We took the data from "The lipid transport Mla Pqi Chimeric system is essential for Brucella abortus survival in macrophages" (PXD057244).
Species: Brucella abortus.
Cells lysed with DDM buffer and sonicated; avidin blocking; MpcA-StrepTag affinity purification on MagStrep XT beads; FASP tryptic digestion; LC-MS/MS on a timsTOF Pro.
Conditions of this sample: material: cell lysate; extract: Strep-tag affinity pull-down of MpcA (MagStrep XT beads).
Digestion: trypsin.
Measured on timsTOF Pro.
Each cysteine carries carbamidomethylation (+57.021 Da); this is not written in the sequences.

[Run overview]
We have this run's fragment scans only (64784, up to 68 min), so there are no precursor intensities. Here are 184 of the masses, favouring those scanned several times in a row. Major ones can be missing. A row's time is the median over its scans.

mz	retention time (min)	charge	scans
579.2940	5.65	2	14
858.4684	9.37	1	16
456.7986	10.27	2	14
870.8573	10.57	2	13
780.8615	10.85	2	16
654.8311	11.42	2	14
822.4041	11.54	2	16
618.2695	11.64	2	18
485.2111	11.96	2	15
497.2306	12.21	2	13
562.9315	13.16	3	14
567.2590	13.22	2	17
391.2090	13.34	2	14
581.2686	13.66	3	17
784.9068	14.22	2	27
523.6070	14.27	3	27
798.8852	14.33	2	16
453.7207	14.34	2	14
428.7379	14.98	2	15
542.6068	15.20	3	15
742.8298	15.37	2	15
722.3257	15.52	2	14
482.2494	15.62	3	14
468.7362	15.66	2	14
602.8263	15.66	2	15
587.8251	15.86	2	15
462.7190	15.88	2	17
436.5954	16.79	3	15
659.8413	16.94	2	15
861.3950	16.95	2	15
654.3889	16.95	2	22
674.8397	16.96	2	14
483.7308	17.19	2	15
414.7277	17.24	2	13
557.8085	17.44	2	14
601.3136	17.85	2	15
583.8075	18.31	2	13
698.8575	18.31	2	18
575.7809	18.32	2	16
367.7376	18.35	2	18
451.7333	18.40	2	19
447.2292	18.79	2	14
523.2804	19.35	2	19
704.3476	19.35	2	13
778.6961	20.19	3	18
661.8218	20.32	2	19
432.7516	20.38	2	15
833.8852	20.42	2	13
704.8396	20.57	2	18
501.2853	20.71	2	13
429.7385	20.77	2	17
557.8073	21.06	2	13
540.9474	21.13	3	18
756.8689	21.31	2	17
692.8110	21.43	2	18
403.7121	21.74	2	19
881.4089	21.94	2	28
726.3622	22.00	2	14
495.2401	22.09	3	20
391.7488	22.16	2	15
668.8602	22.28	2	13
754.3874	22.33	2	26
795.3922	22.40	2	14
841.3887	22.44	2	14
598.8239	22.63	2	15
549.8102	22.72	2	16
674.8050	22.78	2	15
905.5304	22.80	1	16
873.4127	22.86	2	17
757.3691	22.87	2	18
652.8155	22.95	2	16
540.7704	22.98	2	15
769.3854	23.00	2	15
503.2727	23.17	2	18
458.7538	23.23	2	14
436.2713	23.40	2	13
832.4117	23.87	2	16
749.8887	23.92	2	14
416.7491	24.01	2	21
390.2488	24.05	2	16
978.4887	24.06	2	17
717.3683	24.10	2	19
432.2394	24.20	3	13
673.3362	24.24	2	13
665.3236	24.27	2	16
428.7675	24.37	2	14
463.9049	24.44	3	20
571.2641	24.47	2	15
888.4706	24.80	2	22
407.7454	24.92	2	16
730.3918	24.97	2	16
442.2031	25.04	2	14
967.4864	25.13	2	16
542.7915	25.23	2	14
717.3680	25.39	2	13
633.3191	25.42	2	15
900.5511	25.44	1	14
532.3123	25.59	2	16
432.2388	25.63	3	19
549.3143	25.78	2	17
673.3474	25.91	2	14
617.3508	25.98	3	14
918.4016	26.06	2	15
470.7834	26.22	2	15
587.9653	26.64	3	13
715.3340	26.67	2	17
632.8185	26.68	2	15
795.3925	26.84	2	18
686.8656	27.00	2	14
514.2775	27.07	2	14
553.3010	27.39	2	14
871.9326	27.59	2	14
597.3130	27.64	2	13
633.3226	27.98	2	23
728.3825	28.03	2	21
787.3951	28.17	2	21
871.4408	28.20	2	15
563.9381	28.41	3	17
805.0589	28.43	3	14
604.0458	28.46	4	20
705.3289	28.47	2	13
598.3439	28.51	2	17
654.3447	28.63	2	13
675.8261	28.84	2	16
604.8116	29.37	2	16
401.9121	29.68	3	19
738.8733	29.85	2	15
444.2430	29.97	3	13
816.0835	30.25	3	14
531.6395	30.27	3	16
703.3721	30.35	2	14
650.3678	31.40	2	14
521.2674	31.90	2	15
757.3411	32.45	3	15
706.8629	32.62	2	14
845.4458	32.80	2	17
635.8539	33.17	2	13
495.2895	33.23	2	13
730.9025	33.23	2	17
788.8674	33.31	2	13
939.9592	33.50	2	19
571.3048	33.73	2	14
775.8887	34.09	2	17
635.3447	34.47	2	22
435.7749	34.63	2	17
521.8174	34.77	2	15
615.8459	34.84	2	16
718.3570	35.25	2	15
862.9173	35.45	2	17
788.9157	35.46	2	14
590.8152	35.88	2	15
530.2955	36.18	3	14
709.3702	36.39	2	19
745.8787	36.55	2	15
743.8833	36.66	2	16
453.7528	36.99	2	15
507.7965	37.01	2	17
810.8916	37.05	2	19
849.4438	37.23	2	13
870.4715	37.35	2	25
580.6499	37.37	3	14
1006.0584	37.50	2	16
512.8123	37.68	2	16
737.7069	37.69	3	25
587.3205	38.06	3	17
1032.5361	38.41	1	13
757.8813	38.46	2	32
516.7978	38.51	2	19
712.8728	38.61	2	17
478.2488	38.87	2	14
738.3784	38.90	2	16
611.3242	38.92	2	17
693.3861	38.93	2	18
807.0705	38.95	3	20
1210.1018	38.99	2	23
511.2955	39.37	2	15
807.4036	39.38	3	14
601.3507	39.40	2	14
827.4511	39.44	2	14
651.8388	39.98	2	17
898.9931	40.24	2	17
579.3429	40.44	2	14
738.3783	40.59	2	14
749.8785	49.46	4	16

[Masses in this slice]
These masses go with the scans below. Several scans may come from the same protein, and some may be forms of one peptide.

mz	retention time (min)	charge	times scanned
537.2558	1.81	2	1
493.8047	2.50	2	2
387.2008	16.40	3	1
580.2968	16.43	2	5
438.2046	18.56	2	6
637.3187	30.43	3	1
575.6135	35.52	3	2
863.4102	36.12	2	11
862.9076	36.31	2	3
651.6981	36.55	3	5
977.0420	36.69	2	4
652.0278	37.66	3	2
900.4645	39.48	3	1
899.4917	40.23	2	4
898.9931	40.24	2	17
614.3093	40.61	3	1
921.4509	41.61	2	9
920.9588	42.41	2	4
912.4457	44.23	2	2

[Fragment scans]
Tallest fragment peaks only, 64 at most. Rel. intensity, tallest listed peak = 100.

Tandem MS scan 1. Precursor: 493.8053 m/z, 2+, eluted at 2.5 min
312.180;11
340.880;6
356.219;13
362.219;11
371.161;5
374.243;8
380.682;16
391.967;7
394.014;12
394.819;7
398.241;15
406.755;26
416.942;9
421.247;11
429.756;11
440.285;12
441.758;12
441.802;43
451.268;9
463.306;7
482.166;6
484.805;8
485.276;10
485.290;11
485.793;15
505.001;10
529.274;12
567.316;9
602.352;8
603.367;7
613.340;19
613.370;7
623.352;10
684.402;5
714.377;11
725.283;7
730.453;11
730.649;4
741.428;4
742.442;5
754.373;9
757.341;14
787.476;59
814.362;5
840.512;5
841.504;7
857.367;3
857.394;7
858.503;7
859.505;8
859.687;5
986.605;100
Ions assigned: 374.24 [y3]; 421.25 [y8-NH3++]; 429.76 [y8++]; 484.81 [precursor-H2O++]; 485.28 [KLDQ internal]; 485.29 [precursor-NH3++]; 602.35 [y5]; 613.37 [b6]; 730.45 [y6]; 741.43 [b7]; 787.48 [y7]; 858.50 [y8]; 986.61 [precursor]
Candidates, best first:
  KAGKLDQVK (confidence 0.99)
Protein: RbsB-2, ribose ABC transporter, periplasmic D-ribose-binding protein (rbsB-2, Q578Y0)

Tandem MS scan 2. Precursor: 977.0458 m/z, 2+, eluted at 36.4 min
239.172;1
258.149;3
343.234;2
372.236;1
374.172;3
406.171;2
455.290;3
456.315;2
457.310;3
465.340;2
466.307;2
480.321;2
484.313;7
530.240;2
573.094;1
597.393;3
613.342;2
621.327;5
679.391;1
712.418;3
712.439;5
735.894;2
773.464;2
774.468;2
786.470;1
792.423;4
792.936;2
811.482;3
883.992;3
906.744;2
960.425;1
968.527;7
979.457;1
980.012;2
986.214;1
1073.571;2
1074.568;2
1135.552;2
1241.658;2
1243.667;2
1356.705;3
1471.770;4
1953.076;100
Ions assigned: 258.15 [b3]; 455.29 [IILD internal]; 466.31 [b5-H2O]; 484.31 [b5]; 597.39 [b6]; 621.33 [y13++]; 712.42 [b7]; 773.46 [y8]; 774.47 [y8 isotope]; 883.99 [y18++]; 968.53 [precursor-NH3++]; 1073.57 [y11]; 1074.57 [y11 isotope]; 1241.66 [y13]; 1356.71 [y14]; 1953.08 [precursor]
Candidates, best first:
  SVAIILDPANADGSVGAVKR (confidence 0.90)
Protein: RbsB-2, ribose ABC transporter, periplasmic D-ribose-binding protein (rbsB-2, Q578Y0)

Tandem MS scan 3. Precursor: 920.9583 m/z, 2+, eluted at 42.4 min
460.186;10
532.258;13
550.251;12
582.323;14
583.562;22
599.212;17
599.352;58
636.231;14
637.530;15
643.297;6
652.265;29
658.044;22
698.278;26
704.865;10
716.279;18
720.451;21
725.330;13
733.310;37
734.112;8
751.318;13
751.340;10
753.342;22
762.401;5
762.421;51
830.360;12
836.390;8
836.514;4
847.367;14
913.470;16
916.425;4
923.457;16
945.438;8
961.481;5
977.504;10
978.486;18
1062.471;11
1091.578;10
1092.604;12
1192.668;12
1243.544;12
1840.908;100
Ions assigned: 582.32 [y5-NH3]; 599.35 [y5]; 652.27 [b6]; 733.31 [b7-H2O]; 751.32 [b7]; 762.42 [y6]; 847.37 [b8-NH3]; 977.50 [y8]; 1062.47 [b10-NH3]; 1840.91 [precursor]
Candidates, best first:
  SNGYETVLSQYPDLVR (confidence 0.90)
Protein: RbsB-2, ribose ABC transporter, periplasmic D-ribose-binding protein (rbsB-2, Q578Y0)

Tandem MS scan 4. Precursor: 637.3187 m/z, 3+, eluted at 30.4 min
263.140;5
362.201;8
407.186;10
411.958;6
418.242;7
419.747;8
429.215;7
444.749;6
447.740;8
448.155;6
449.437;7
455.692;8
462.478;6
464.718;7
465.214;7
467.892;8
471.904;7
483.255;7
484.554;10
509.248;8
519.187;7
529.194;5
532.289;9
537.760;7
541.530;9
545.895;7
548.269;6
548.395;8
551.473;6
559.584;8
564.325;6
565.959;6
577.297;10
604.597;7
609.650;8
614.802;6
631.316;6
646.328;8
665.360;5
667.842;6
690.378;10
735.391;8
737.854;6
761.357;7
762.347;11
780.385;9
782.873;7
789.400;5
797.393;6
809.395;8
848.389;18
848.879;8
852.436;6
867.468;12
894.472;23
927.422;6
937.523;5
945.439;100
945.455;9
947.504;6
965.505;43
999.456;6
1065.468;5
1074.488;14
Ions assigned: 263.14 [YV internal]; 418.24 [y4]; 447.74 [b8++]; 464.72 [y9-NH3++]; 483.26 [b9++]; 532.29 [y5]; 577.30 [b5]; 631.32 [precursor-H2O+++]; 646.33 [y6]; 690.38 [b6]; 737.85 [b14-H2O++]; 761.36 [y7]; 809.40 [b16-NH3++]; 848.39 [y8]; 894.47 [b8]; 927.42 [y9-H2O]; 945.44 [y9]; 947.50 [b9-H2O]; 965.51 [b9]; 999.46 [y10-NH3]
Candidates, best first:
  GKYVELFGAPSDNNAATR (confidence 0.99)
Protein: RbsB-2, ribose ABC transporter, periplasmic D-ribose-binding protein (rbsB-2, Q578Y0)

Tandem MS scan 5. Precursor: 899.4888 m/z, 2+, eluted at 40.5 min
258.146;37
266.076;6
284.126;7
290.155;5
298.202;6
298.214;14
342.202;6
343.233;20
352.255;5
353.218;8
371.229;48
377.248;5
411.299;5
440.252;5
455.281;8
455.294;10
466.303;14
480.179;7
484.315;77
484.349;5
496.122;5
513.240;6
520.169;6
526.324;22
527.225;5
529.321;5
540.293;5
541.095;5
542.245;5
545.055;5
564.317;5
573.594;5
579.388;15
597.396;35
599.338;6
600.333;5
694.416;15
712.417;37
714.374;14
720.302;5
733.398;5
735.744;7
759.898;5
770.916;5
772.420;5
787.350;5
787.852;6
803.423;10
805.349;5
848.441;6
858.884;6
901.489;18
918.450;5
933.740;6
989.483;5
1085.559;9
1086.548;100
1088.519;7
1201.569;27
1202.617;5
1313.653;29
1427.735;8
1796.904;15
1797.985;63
Relative to scan 2, this peptide measures about 155.11 Da lighter. Shared peaks include scan 2's b3, b5, b6 and b7. Moved by the same mass: scan 2's y11 to 918.45 (y10 here), y13 to 1086.55 (y12 here), y14 to 1201.57 (y13 here).
Ions assigned: 258.15 [b3]; 284.13 [DPA internal]; 298.21 [AII internal]; 342.20 [ILD internal]; 343.23 [a4]; 353.22 [b4-H2O]; 371.23 [b4]; 411.30 [AIIL internal]; 466.30 [b5-H2O]; 484.32 [b5]; 579.39 [b6-H2O]; 597.40 [b6]; 600.33 [y7-NH3]; 694.42 [b7-H2O]; 712.42 [b7]; 714.37 [y15++]; 770.92 [y16++]; 803.42 [y9]; 918.45 [y10]; 989.48 [y11]; 1086.55 [y12]; 1201.57 [y13]; 1427.74 [y15]
Candidates, best first:
  SVAIILDPAN[Deamidated]ADGSVGAVK (confidence 0.90)
Protein: RbsB-2, ribose ABC transporter, periplasmic D-ribose-binding protein (rbsB-2, Q578Y0)

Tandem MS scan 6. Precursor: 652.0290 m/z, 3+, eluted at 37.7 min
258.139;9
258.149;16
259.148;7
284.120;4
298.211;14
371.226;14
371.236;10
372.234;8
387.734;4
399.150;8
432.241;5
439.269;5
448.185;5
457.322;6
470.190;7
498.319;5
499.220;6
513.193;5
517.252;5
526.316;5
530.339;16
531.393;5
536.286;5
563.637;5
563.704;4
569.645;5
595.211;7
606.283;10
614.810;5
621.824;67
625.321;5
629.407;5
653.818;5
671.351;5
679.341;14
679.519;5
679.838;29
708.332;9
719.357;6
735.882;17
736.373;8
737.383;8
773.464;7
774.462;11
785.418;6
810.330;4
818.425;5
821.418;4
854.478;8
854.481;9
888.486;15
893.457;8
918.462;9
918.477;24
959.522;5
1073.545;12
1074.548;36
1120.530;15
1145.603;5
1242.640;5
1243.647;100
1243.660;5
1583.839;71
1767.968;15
Compared with scan 2, the neutral mass is about 0.99 Da heavier. The peaks in common include scan 2's b3 and y8. Moved by the same mass, divided by the ion's charge: that scan's y11 to 1074.55, y13 to 1242.64, y13++ to 621.82.
Ions assigned: 258.15 [b3]; 298.21 [AII internal]; 371.23 [b4]; 399.15 [DPAN[Deamidated] internal]; 470.19 [PAN[Deamidated]AD internal]; 530.34 [y5]; 621.82 [y13++]; 629.41 [y6]; 679.34 [y14++]; 735.88 [y15++]; 773.46 [y8]; 888.49 [y9]; 959.52 [y10]; 1074.55 [y11]; 1145.60 [y12]; 1242.64 [y13]; 1583.84 [y16]; 1767.97 [y18]
Candidates, best first:
  SVAIILDPAN[Deamidated]ADGSVGAVKR (confidence 0.98)
Protein: RbsB-2, ribose ABC transporter, periplasmic D-ribose-binding protein (rbsB-2, Q578Y0)

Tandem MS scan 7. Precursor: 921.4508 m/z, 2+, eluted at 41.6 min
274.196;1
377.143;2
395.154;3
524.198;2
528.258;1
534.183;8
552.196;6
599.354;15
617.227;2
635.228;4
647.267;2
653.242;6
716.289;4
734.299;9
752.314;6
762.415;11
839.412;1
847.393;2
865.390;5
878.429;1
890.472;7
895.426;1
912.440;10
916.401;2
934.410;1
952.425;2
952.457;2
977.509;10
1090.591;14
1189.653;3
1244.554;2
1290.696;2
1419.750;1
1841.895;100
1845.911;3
Relative to scan 3, the neutral mass is about 0.98 Da heavier. Recurring here: that scan's y5, y6 and y8. Shifted by that mass: scan 3's b6 to 653.24, b7 to 752.31.
Ions assigned: 524.20 [a5]; 534.18 [b5-H2O]; 552.20 [b5]; 599.35 [y5]; 635.23 [b6-H2O]; 653.24 [b6]; 734.30 [b7-H2O]; 752.31 [b7]; 762.42 [y6]; 847.39 [b8-H2O]; 865.39 [b8]; 890.47 [y7]; 912.44 [precursor-H2O++]; 934.41 [b9-H2O]; 952.43 [b9]; 977.51 [y8]; 1090.59 [y9]; 1189.65 [y10]; 1290.70 [y11]; 1419.75 [y12]; 1841.90 [precursor]
Candidates, best first:
  SN[Deamidated]GYETVLSQYPDLVR (confidence 0.95)
Protein: RbsB-2, ribose ABC transporter, periplasmic D-ribose-binding protein (rbsB-2, Q578Y0)

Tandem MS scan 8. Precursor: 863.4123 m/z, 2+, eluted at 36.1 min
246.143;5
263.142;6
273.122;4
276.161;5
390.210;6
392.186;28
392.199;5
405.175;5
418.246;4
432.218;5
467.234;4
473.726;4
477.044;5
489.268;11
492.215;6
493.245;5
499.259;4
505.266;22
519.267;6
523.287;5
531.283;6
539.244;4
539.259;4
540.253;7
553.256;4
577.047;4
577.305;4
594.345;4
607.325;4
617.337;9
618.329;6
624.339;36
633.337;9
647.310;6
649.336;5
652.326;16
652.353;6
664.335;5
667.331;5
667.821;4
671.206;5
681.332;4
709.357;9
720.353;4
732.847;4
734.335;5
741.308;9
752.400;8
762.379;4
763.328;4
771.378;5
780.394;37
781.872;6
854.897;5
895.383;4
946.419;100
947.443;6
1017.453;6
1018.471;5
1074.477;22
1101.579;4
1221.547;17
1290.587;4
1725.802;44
Ions assigned: 263.14 [b2]; 392.19 [b3]; 418.25 [y4]; 489.27 [VELF internal]; 505.27 [b4]; 624.34 [a5]; 647.31 [y6]; 652.33 [b5]; 667.82 [y13++]; 709.36 [b6]; 752.40 [a7]; 762.38 [b7-H2O]; 780.39 [b7]; 781.87 [y15++]; 854.90 [precursor-NH3++]; 946.42 [y9]; 1017.45 [y10]; 1074.48 [y11]; 1221.55 [y12]; 1290.59 [b12-H2O]; 1725.80 [precursor]
Candidates, best first:
  YVELFGAPSDNN[Deamidated]AATR (confidence 0.55)
  YVELFGAPSDN[Deamidated]NAATR (confidence 0.40)
These differ only in where the modification sits.
Protein: RbsB-2, ribose ABC transporter, periplasmic D-ribose-binding protein (rbsB-2, Q578Y0)

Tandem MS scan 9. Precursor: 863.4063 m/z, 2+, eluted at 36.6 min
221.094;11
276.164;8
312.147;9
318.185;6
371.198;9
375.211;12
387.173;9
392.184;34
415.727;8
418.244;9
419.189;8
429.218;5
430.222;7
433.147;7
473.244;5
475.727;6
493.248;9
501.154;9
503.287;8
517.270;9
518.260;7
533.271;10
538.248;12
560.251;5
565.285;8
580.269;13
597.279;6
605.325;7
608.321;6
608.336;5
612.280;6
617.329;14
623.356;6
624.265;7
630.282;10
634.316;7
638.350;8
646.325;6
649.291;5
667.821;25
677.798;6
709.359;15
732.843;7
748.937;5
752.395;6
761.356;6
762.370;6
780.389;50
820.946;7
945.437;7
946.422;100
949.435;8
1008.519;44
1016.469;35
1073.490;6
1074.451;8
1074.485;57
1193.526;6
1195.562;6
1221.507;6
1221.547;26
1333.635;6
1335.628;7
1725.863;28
Ions assigned: 276.16 [y2]; 392.18 [b3]; 418.24 [y4]; 533.27 [y5]; 630.28 [y6-NH3]; 634.32 [b5-H2O]; 667.82 [y13++]; 709.36 [b6]; 752.40 [a7]; 762.37 [b7-H2O]; 780.39 [b7]; 946.42 [y9]; 1074.49 [y11]; 1193.53 [b11]; 1221.55 [y12]
Candidates, best first:
  YVELFGAPSDNN[Deamidated]AATR (confidence 0.75)
  another sequence or form (confidence 0.25)
Protein: RbsB-2, ribose ABC transporter, periplasmic D-ribose-binding protein (rbsB-2, Q578Y0), if the peptide is right

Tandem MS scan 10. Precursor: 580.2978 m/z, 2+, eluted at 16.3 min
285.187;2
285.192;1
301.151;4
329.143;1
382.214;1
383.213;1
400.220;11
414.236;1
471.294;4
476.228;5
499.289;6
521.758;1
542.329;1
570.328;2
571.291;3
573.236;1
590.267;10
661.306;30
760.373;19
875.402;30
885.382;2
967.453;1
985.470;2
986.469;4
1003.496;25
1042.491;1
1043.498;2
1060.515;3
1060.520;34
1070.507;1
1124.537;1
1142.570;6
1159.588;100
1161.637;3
Ions assigned: 285.19 [b3]; 301.15 [GKD internal]; 382.21 [b4-H2O]; 400.22 [b4]; 414.24 [KDVA internal]; 471.29 [a5]; 476.23 [y3]; 499.29 [b5]; 521.76 [y9-H2O++]; 542.33 [a6]; 570.33 [b6]; 571.29 [precursor-H2O++]; 573.24 [y4-NH3]; 590.27 [y4]; 661.31 [y5]; 760.37 [y6]; 875.40 [y7]; 967.45 [b9-H2O]; 985.47 [b9]; 986.47 [y8-NH3]; 1003.50 [y8]; 1042.49 [y9-H2O]; 1043.50 [y9-NH3]; 1060.52 [y9]; 1159.59 [precursor]
Candidates, best first:
  VGKDVANWDR (confidence 0.99)
Protein: RbsB-2, ribose ABC transporter, periplasmic D-ribose-binding protein (rbsB-2, Q578Y0)

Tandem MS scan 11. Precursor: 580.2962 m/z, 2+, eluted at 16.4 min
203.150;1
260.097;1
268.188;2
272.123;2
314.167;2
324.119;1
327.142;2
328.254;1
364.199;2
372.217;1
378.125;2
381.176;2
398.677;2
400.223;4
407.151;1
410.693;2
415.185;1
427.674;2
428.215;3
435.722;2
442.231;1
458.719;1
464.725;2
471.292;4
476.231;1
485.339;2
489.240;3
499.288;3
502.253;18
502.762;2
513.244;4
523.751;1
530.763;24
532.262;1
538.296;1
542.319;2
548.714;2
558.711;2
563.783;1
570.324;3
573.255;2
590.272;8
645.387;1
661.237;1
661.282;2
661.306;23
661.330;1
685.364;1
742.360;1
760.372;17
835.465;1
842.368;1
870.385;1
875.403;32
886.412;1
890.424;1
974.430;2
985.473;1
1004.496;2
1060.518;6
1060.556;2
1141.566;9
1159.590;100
The same precursor as scan 10 and at about the same time. Shared peaks include that scan's b6, b9, y3, y4, y5, y6, y7 and y9.
Ions assigned: 400.22 [b4]; 435.72 [b8++]; 471.29 [a5]; 476.23 [y3]; 499.29 [b5]; 502.25 [y8++]; 530.76 [y9++]; 570.32 [b6]; 590.27 [y4]; 661.31 [y5]; 742.36 [y6-H2O]; 760.37 [y6]; 875.40 [y7]; 985.47 [b9]; 1060.52 [y9]; 1159.59 [precursor]
Candidates, best first:
  VGKDVANWDR (confidence 0.99)
Protein: RbsB-2, ribose ABC transporter, periplasmic D-ribose-binding protein (rbsB-2, Q578Y0)

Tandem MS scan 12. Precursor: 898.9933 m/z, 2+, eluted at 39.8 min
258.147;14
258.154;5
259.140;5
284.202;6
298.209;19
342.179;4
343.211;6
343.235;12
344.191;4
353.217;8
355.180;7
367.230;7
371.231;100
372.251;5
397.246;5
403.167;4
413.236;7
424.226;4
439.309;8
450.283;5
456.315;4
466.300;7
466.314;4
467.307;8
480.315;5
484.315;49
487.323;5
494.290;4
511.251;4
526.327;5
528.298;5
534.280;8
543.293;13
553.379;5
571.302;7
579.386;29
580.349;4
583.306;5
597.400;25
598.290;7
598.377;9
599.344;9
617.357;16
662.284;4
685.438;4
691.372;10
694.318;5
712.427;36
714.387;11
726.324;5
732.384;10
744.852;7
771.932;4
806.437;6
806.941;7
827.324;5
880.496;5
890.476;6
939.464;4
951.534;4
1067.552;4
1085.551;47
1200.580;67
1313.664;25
Relative to scan 5, this peptide measures about 0.99 Da lighter. Recurring here: that scan's b3, b4, b5, b6 and b7. Moved by the same mass: that scan's y12 to 1085.55, y13 to 1200.58.
Ions assigned: 258.15 [b3]; 343.24 [a4]; 353.22 [b4-H2O]; 371.23 [b4]; 466.30 [b5-H2O]; 484.32 [b5]; 534.28 [y12-H2O++]; 543.29 [y12++]; 579.39 [b6-H2O]; 597.40 [b6]; 599.34 [y7-H2O]; 617.36 [y7]; 712.43 [b7]; 714.39 [y8-H2O]; 732.38 [y8]; 890.48 [precursor-NH3++]; 1067.55 [y12-H2O]; 1085.55 [y12]; 1200.58 [y13]; 1313.66 [y14]
Candidates, best first:
  SVAIILDPANADGSVGAVK (confidence 0.90)
Protein: RbsB-2, ribose ABC transporter, periplasmic D-ribose-binding protein (rbsB-2, Q578Y0)

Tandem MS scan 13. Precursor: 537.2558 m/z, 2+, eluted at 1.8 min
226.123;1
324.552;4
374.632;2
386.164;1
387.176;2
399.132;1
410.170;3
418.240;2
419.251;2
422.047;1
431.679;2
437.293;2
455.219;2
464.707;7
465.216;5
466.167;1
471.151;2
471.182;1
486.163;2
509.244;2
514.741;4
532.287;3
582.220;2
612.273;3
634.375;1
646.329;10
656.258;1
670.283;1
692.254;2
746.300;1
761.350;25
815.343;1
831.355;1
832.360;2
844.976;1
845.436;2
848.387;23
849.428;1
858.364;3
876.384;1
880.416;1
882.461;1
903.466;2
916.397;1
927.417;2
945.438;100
Against scan 4, this peptide measures about 836.44 Da lighter. Recurring here: that scan's y4, y5, y6, y7, y8 and y9.
Ions assigned: 410.17 [b5-H2O]; 418.24 [y4]; 464.71 [y9-NH3++]; 532.29 [y5]; 646.33 [y6]; 656.26 [b7]; 761.35 [y7]; 831.36 [y8-NH3]; 848.39 [y8]; 927.42 [y9-H2O]; 945.44 [y9]
Candidates, best first:
  GAPSDNNAATR (confidence 0.99)
Protein: RbsB-2, ribose ABC transporter, periplasmic D-ribose-binding protein (rbsB-2, Q578Y0)

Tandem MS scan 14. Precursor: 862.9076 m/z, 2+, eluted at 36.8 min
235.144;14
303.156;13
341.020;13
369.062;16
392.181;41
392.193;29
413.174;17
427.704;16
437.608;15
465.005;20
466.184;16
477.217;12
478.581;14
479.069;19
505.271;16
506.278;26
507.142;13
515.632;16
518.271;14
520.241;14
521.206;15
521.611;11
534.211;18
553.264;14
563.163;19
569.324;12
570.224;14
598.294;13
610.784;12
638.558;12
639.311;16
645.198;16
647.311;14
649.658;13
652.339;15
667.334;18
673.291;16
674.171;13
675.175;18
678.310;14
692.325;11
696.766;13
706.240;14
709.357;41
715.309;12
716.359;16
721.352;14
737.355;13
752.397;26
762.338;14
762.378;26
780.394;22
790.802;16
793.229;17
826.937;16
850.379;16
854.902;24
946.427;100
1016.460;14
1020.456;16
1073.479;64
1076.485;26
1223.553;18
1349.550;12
Ions assigned: 235.14 [a2]; 392.18 [b3]; 505.27 [b4]; 610.78 [y12++]; 652.34 [b5]; 667.33 [y13++]; 709.36 [b6]; 752.40 [a7]; 762.38 [b7-H2O]; 780.39 [b7]; 1016.46 [y10]; 1073.48 [y11]
Candidates, best first:
  YVELFGAPSDNNAATR (confidence 0.90)
Protein: RbsB-2, ribose ABC transporter, periplasmic D-ribose-binding protein (rbsB-2, Q578Y0)

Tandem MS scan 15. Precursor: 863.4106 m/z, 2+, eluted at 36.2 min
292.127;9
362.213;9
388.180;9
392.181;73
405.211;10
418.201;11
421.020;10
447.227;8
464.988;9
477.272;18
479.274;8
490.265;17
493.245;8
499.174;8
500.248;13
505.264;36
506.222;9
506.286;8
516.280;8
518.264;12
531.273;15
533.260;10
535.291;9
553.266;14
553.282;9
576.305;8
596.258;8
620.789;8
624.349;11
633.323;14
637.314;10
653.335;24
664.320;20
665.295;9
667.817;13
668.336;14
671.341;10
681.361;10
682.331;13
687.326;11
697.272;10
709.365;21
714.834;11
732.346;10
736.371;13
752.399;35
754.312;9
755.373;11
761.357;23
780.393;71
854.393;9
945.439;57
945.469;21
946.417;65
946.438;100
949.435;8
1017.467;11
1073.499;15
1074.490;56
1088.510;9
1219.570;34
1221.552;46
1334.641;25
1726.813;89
Compared with scan 14, the neutral mass is about 1.01 Da heavier. Shared peaks include that scan's b3, b4, b6 and b7. Shifted by that mass: scan 14's y10 to 1017.47, y11 to 1074.49.
Ions assigned: 392.18 [b3]; 447.23 [ELFG internal]; 477.27 [a4]; 505.26 [b4]; 533.26 [y5]; 667.82 [y13++]; 681.36 [a6]; 709.37 [b6]; 732.35 [y14++]; 752.40 [a7]; 780.39 [b7]; 854.39 [precursor-H2O++]; 946.42 [y9]; 1017.47 [y10]; 1074.49 [y11]; 1221.55 [y12]; 1334.64 [y13]
Candidates, best first:
  YVELFGAPSDNN[Deamidated]AATR (confidence 0.50)
  YVELFGAPSDN[Deamidated]NAATR (confidence 0.15)
  another sequence or form (confidence 0.35)
These differ only in where the modification sits.
Protein: RbsB-2, ribose ABC transporter, periplasmic D-ribose-binding protein (rbsB-2, Q578Y0), if the peptide is right

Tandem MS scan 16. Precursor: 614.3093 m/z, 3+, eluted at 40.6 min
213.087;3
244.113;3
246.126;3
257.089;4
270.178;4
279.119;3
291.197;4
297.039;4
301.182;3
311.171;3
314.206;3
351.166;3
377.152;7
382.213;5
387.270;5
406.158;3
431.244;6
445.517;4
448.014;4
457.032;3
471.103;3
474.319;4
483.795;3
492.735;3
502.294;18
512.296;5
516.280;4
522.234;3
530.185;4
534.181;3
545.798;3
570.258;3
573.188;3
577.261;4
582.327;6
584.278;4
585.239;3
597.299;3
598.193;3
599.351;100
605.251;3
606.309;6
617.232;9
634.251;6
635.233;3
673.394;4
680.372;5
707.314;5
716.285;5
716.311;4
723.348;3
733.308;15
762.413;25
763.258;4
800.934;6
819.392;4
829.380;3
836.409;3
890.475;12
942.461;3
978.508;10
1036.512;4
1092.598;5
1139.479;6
Relative to scan 7, the neutral mass is about 0.98 Da lighter. Shared peaks include scan 7's y5, y6 and y7.
Ions assigned: 213.09 [PD internal]; 314.21 [TVL internal]; 387.27 [y3]; 502.29 [y4]; 534.18 [b5-NH3]; 545.80 [y9++]; 582.33 [y5-NH3]; 599.35 [y5]; 634.25 [b6-H2O]; 635.23 [b6-NH3]; 733.31 [b7-H2O]; 762.41 [y6]; 890.48 [y7]
Candidates, best first:
  SNGYETVLSQYPDLVR (confidence 0.90)
Protein: RbsB-2, ribose ABC transporter, periplasmic D-ribose-binding protein (rbsB-2, Q578Y0)

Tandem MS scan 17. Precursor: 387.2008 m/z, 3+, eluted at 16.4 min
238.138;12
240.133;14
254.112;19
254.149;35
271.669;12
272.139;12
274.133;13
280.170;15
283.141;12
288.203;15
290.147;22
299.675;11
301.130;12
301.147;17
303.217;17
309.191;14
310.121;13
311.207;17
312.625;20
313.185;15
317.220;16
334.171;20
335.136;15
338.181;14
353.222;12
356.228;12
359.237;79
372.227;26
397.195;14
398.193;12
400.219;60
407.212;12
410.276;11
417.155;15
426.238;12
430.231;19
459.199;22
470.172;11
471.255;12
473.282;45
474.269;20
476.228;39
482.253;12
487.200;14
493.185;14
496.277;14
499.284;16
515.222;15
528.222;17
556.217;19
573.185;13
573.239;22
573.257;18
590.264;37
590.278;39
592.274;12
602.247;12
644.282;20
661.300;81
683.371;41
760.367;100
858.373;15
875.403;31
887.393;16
The same neutral mass as scan 10, in a different charge state and at about the same time. The peaks in common include scan 10's b4, b5, y3, y4, y5, y6 and y7.
Ions assigned: 272.14 [y2-H2O]; 290.15 [y2]; 301.15 [GKD internal]; 334.17 [b7-NH3++]; 400.22 [b4]; 459.20 [y3-NH3]; 476.23 [y3]; 482.25 [b5-NH3]; 499.28 [b5]; 573.24 [y4-NH3]; 590.26 [y4]; 644.28 [y5-NH3]; 661.30 [y5]; 760.37 [y6]; 858.37 [y7-NH3]; 875.40 [y7]
Candidates, best first:
  VGKDVANWDR (confidence 0.99)
Protein: RbsB-2, ribose ABC transporter, periplasmic D-ribose-binding protein (rbsB-2, Q578Y0)

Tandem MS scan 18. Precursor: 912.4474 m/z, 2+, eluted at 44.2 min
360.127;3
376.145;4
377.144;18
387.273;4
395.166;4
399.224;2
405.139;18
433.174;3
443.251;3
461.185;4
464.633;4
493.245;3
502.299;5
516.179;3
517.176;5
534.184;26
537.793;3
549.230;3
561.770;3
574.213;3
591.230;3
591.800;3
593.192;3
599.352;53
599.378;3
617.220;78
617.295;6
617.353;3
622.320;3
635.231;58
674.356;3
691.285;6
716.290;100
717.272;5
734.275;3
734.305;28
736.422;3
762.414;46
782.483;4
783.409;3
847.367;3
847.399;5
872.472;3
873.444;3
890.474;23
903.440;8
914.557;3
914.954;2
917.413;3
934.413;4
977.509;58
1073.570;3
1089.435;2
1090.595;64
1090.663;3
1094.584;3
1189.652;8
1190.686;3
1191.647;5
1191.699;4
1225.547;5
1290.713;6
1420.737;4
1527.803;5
Relative to scan 3, the neutral mass is about 17.02 Da lighter. The peaks in common include that scan's y5, y6 and y8. Shifted by that mass: that scan's b6 to 635.23, b7 to 734.31.
Ions assigned: 377.14 [a4]; 387.27 [y3]; 405.14 [b4]; 443.25 [ETVL internal]; 502.30 [y4]; 516.18 [b5-H2O]; 534.18 [b5]; 599.35 [y5]; 617.22 [b6-H2O]; 635.23 [b6]; 716.29 [b7-H2O]; 717.27 [b7-NH3]; 734.31 [b7]; 762.41 [y6]; 783.41 [y13-NH3++]; 847.40 [b8]; 872.47 [y7-H2O]; 873.44 [y7-NH3]; 890.47 [y7]; 903.44 [precursor-H2O++]; 934.41 [b9]; 977.51 [y8]; 1073.57 [y9-NH3]; 1090.60 [y9]; 1189.65 [y10]; 1225.55 [b11]; 1290.71 [y11]
Candidates, best first:
  SN[Ammonia-loss]GYETVLSQYPDLVR (confidence 0.70)
  another sequence or form (confidence 0.30)
Protein: RbsB-2, ribose ABC transporter, periplasmic D-ribose-binding protein (rbsB-2, Q578Y0), if the peptide is right

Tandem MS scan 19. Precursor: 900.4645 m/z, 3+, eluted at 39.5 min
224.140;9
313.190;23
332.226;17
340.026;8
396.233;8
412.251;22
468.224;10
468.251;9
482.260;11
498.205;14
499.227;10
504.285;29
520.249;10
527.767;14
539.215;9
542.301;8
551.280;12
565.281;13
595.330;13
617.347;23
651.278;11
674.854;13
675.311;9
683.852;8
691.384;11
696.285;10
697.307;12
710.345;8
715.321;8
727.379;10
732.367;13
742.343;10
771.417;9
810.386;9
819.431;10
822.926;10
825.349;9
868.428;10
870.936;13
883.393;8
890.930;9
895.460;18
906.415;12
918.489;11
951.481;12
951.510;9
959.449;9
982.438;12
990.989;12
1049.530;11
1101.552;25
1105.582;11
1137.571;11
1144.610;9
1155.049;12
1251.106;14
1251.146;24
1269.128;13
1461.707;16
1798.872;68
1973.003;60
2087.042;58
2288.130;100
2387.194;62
Ions assigned: 313.19 [b3]; 332.23 [y3]; 412.25 [b4]; 482.26 [b5-NH3]; 504.29 [y5]; 595.33 [b6-H2O]; 710.35 [b7-NH3]; 727.38 [b7]; 819.43 [y8]; 918.49 [y9]; 951.48 [y19++]; 1461.71 [y14]; 1973.00 [y20]; 2087.04 [y21]; 2288.13 [y23]; 2387.19 [y24]
Candidates, best first:
  AQLVSNNAQGAALGATQWVESVGDKGK (confidence 0.90)
Protein: RbsB-2, ribose ABC transporter, periplasmic D-ribose-binding protein (rbsB-2, Q578Y0)

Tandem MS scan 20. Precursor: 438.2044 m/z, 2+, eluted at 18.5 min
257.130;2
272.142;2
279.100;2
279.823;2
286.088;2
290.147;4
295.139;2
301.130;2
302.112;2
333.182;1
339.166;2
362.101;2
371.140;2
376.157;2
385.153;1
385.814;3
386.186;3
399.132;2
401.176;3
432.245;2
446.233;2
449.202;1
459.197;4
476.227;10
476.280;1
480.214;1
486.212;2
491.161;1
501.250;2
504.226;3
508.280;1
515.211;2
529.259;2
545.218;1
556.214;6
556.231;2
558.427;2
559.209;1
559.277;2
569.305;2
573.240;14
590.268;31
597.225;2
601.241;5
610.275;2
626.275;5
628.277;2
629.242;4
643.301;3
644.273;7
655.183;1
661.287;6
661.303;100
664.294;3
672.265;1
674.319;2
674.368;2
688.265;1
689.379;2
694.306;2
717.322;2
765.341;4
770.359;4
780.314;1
Relative to scan 11, the neutral mass is about 284.18 Da lighter. Shared peaks include scan 11's y3, y4 and y5.
Ions assigned: 290.15 [y2]; 301.13 [NW internal]; 302.11 [WD internal]; 459.20 [y3-NH3]; 476.23 [y3]; 573.24 [y4-NH3]; 590.27 [y4]; 643.30 [y5-H2O]; 644.27 [y5-NH3]; 661.30 [y5]
Candidates, best first:
  DVANWDR (confidence 0.99)
Protein: RbsB-2, ribose ABC transporter, periplasmic D-ribose-binding protein (rbsB-2, Q578Y0)

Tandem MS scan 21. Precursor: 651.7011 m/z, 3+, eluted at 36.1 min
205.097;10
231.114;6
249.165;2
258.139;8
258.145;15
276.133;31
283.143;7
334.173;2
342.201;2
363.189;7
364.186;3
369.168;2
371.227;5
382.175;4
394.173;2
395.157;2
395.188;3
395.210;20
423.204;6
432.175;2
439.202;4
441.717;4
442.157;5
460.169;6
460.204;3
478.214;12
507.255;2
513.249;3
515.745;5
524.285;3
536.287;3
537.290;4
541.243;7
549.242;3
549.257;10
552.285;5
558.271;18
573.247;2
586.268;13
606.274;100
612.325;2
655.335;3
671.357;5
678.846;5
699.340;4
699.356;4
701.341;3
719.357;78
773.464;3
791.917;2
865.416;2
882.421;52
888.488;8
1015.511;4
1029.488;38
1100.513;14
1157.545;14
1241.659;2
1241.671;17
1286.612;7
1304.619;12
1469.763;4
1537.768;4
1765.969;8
Same neutral mass as scan 2, at another charge and at about the same time. Shared peaks include that scan's b3, y8 and y13.
Ions assigned: 258.15 [b3]; 371.23 [b4]; 537.29 [y11++]; 612.33 [y13-H2O++]; 678.85 [y14++]; 773.46 [y8]; 791.92 [y16++]; 888.49 [y9]; 1241.66 [y13]; 1469.76 [y15]
Candidates, best first:
  SVAIILDPANADGSVGAVKR (confidence 0.90)
Protein: RbsB-2, ribose ABC transporter, periplasmic D-ribose-binding protein (rbsB-2, Q578Y0)

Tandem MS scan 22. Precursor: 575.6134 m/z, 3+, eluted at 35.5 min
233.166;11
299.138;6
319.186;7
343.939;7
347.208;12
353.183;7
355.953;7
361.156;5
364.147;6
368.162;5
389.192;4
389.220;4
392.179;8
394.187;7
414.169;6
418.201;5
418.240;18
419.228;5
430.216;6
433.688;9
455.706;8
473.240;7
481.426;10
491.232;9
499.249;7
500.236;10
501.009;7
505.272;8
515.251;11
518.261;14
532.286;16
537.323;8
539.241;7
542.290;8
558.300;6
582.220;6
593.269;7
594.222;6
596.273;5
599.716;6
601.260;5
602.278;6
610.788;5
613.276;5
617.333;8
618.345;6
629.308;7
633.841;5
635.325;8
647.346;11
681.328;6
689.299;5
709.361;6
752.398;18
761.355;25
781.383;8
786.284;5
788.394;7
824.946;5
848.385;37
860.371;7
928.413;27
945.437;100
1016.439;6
The same neutral mass as scan 14, in a different charge state. Recurring here: that scan's b3, b4, b6 and y12++.
Ions assigned: 347.21 [y3]; 389.22 [LFGA internal]; 392.18 [b3]; 418.24 [y4]; 500.24 [y10-NH3++]; 505.27 [b4]; 515.25 [y5-NH3]; 532.29 [y5]; 602.28 [y12-NH3++]; 610.79 [y12++]; 629.31 [y6-NH3]; 709.36 [b6]; 761.36 [y7]; 781.38 [y15++]; 848.39 [y8]; 928.41 [y9-NH3]; 945.44 [y9]
Candidates, best first:
  YVELFGAPSDNNAATR (confidence 0.99)
Protein: RbsB-2, ribose ABC transporter, periplasmic D-ribose-binding protein (rbsB-2, Q578Y0)

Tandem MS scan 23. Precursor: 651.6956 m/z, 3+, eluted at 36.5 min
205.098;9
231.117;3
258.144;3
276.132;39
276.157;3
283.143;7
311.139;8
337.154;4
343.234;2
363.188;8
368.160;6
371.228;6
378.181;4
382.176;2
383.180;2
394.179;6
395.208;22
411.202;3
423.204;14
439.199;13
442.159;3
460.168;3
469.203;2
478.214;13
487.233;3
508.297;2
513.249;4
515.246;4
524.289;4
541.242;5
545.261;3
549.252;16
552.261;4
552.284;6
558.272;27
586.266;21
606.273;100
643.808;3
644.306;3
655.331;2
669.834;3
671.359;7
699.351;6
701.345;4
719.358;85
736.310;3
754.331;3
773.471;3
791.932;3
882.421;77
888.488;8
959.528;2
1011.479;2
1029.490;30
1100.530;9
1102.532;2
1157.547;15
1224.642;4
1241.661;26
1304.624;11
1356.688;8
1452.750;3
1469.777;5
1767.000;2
The same neutral mass as scan 2, in a different charge state and at about the same time. The peaks in common include scan 2's b3, y8, y13 and y14.
Ions assigned: 258.14 [b3]; 343.23 [a4]; 371.23 [b4]; 669.83 [y14-H2O++]; 773.47 [y8]; 791.93 [y16++]; 888.49 [y9]; 959.53 [y10]; 1224.64 [y13-NH3]; 1241.66 [y13]; 1356.69 [y14]; 1452.75 [y15-NH3]; 1469.78 [y15]; 1767.00 [y18]
Candidates, best first:
  SVAIILDPANADGSVGAVKR (confidence 0.90)
Protein: RbsB-2, ribose ABC transporter, periplasmic D-ribose-binding protein (rbsB-2, Q578Y0)

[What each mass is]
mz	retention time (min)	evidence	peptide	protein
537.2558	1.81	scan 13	GAPSDNNAATR	rbsB-2
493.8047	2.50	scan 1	KAGKLDQVK	rbsB-2
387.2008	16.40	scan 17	VGKDVANWDR	rbsB-2
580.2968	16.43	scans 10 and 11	VGKDVANWDR	rbsB-2
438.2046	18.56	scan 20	DVANWDR	rbsB-2
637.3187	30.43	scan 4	GKYVELFGAPSDNNAATR	rbsB-2
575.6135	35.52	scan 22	YVELFGAPSDNNAATR	rbsB-2
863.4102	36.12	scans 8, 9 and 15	YVELFGAPSDNN[Deamidated]AATR (uncertain)	rbsB-2, if the peptide is right
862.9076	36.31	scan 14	YVELFGAPSDNNAATR	rbsB-2
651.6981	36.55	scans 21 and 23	SVAIILDPANADGSVGAVKR	rbsB-2
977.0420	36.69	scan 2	SVAIILDPANADGSVGAVKR	rbsB-2
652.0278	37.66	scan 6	SVAIILDPAN[Deamidated]ADGSVGAVKR	rbsB-2
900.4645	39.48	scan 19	AQLVSNNAQGAALGATQWVESVGDKGK	rbsB-2
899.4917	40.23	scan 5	SVAIILDPAN[Deamidated]ADGSVGAVK	rbsB-2
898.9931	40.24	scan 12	SVAIILDPANADGSVGAVK	rbsB-2
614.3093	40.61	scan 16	SNGYETVLSQYPDLVR	rbsB-2
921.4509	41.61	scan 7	SN[Deamidated]GYETVLSQYPDLVR	rbsB-2
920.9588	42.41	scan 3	SNGYETVLSQYPDLVR	rbsB-2
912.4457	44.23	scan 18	SN[Ammonia-loss]GYETVLSQYPDLVR (uncertain)	rbsB-2, if the peptide is right

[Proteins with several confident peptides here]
- Scans 1, 2, 3, 4, 5, 6, 7, 8, 10, 11, 12, 13, 14, 16, 17, 19, 20, 21, 22 and 23: 10 peptides of RbsB-2, ribose ABC transporter, periplasmic D-ribose-binding protein (rbsB-2, Q578Y0). These scans cover residues 83-102, 125-193 and 230-238 of its 315 residues. Scans 9, 15 and 18 may belong here too.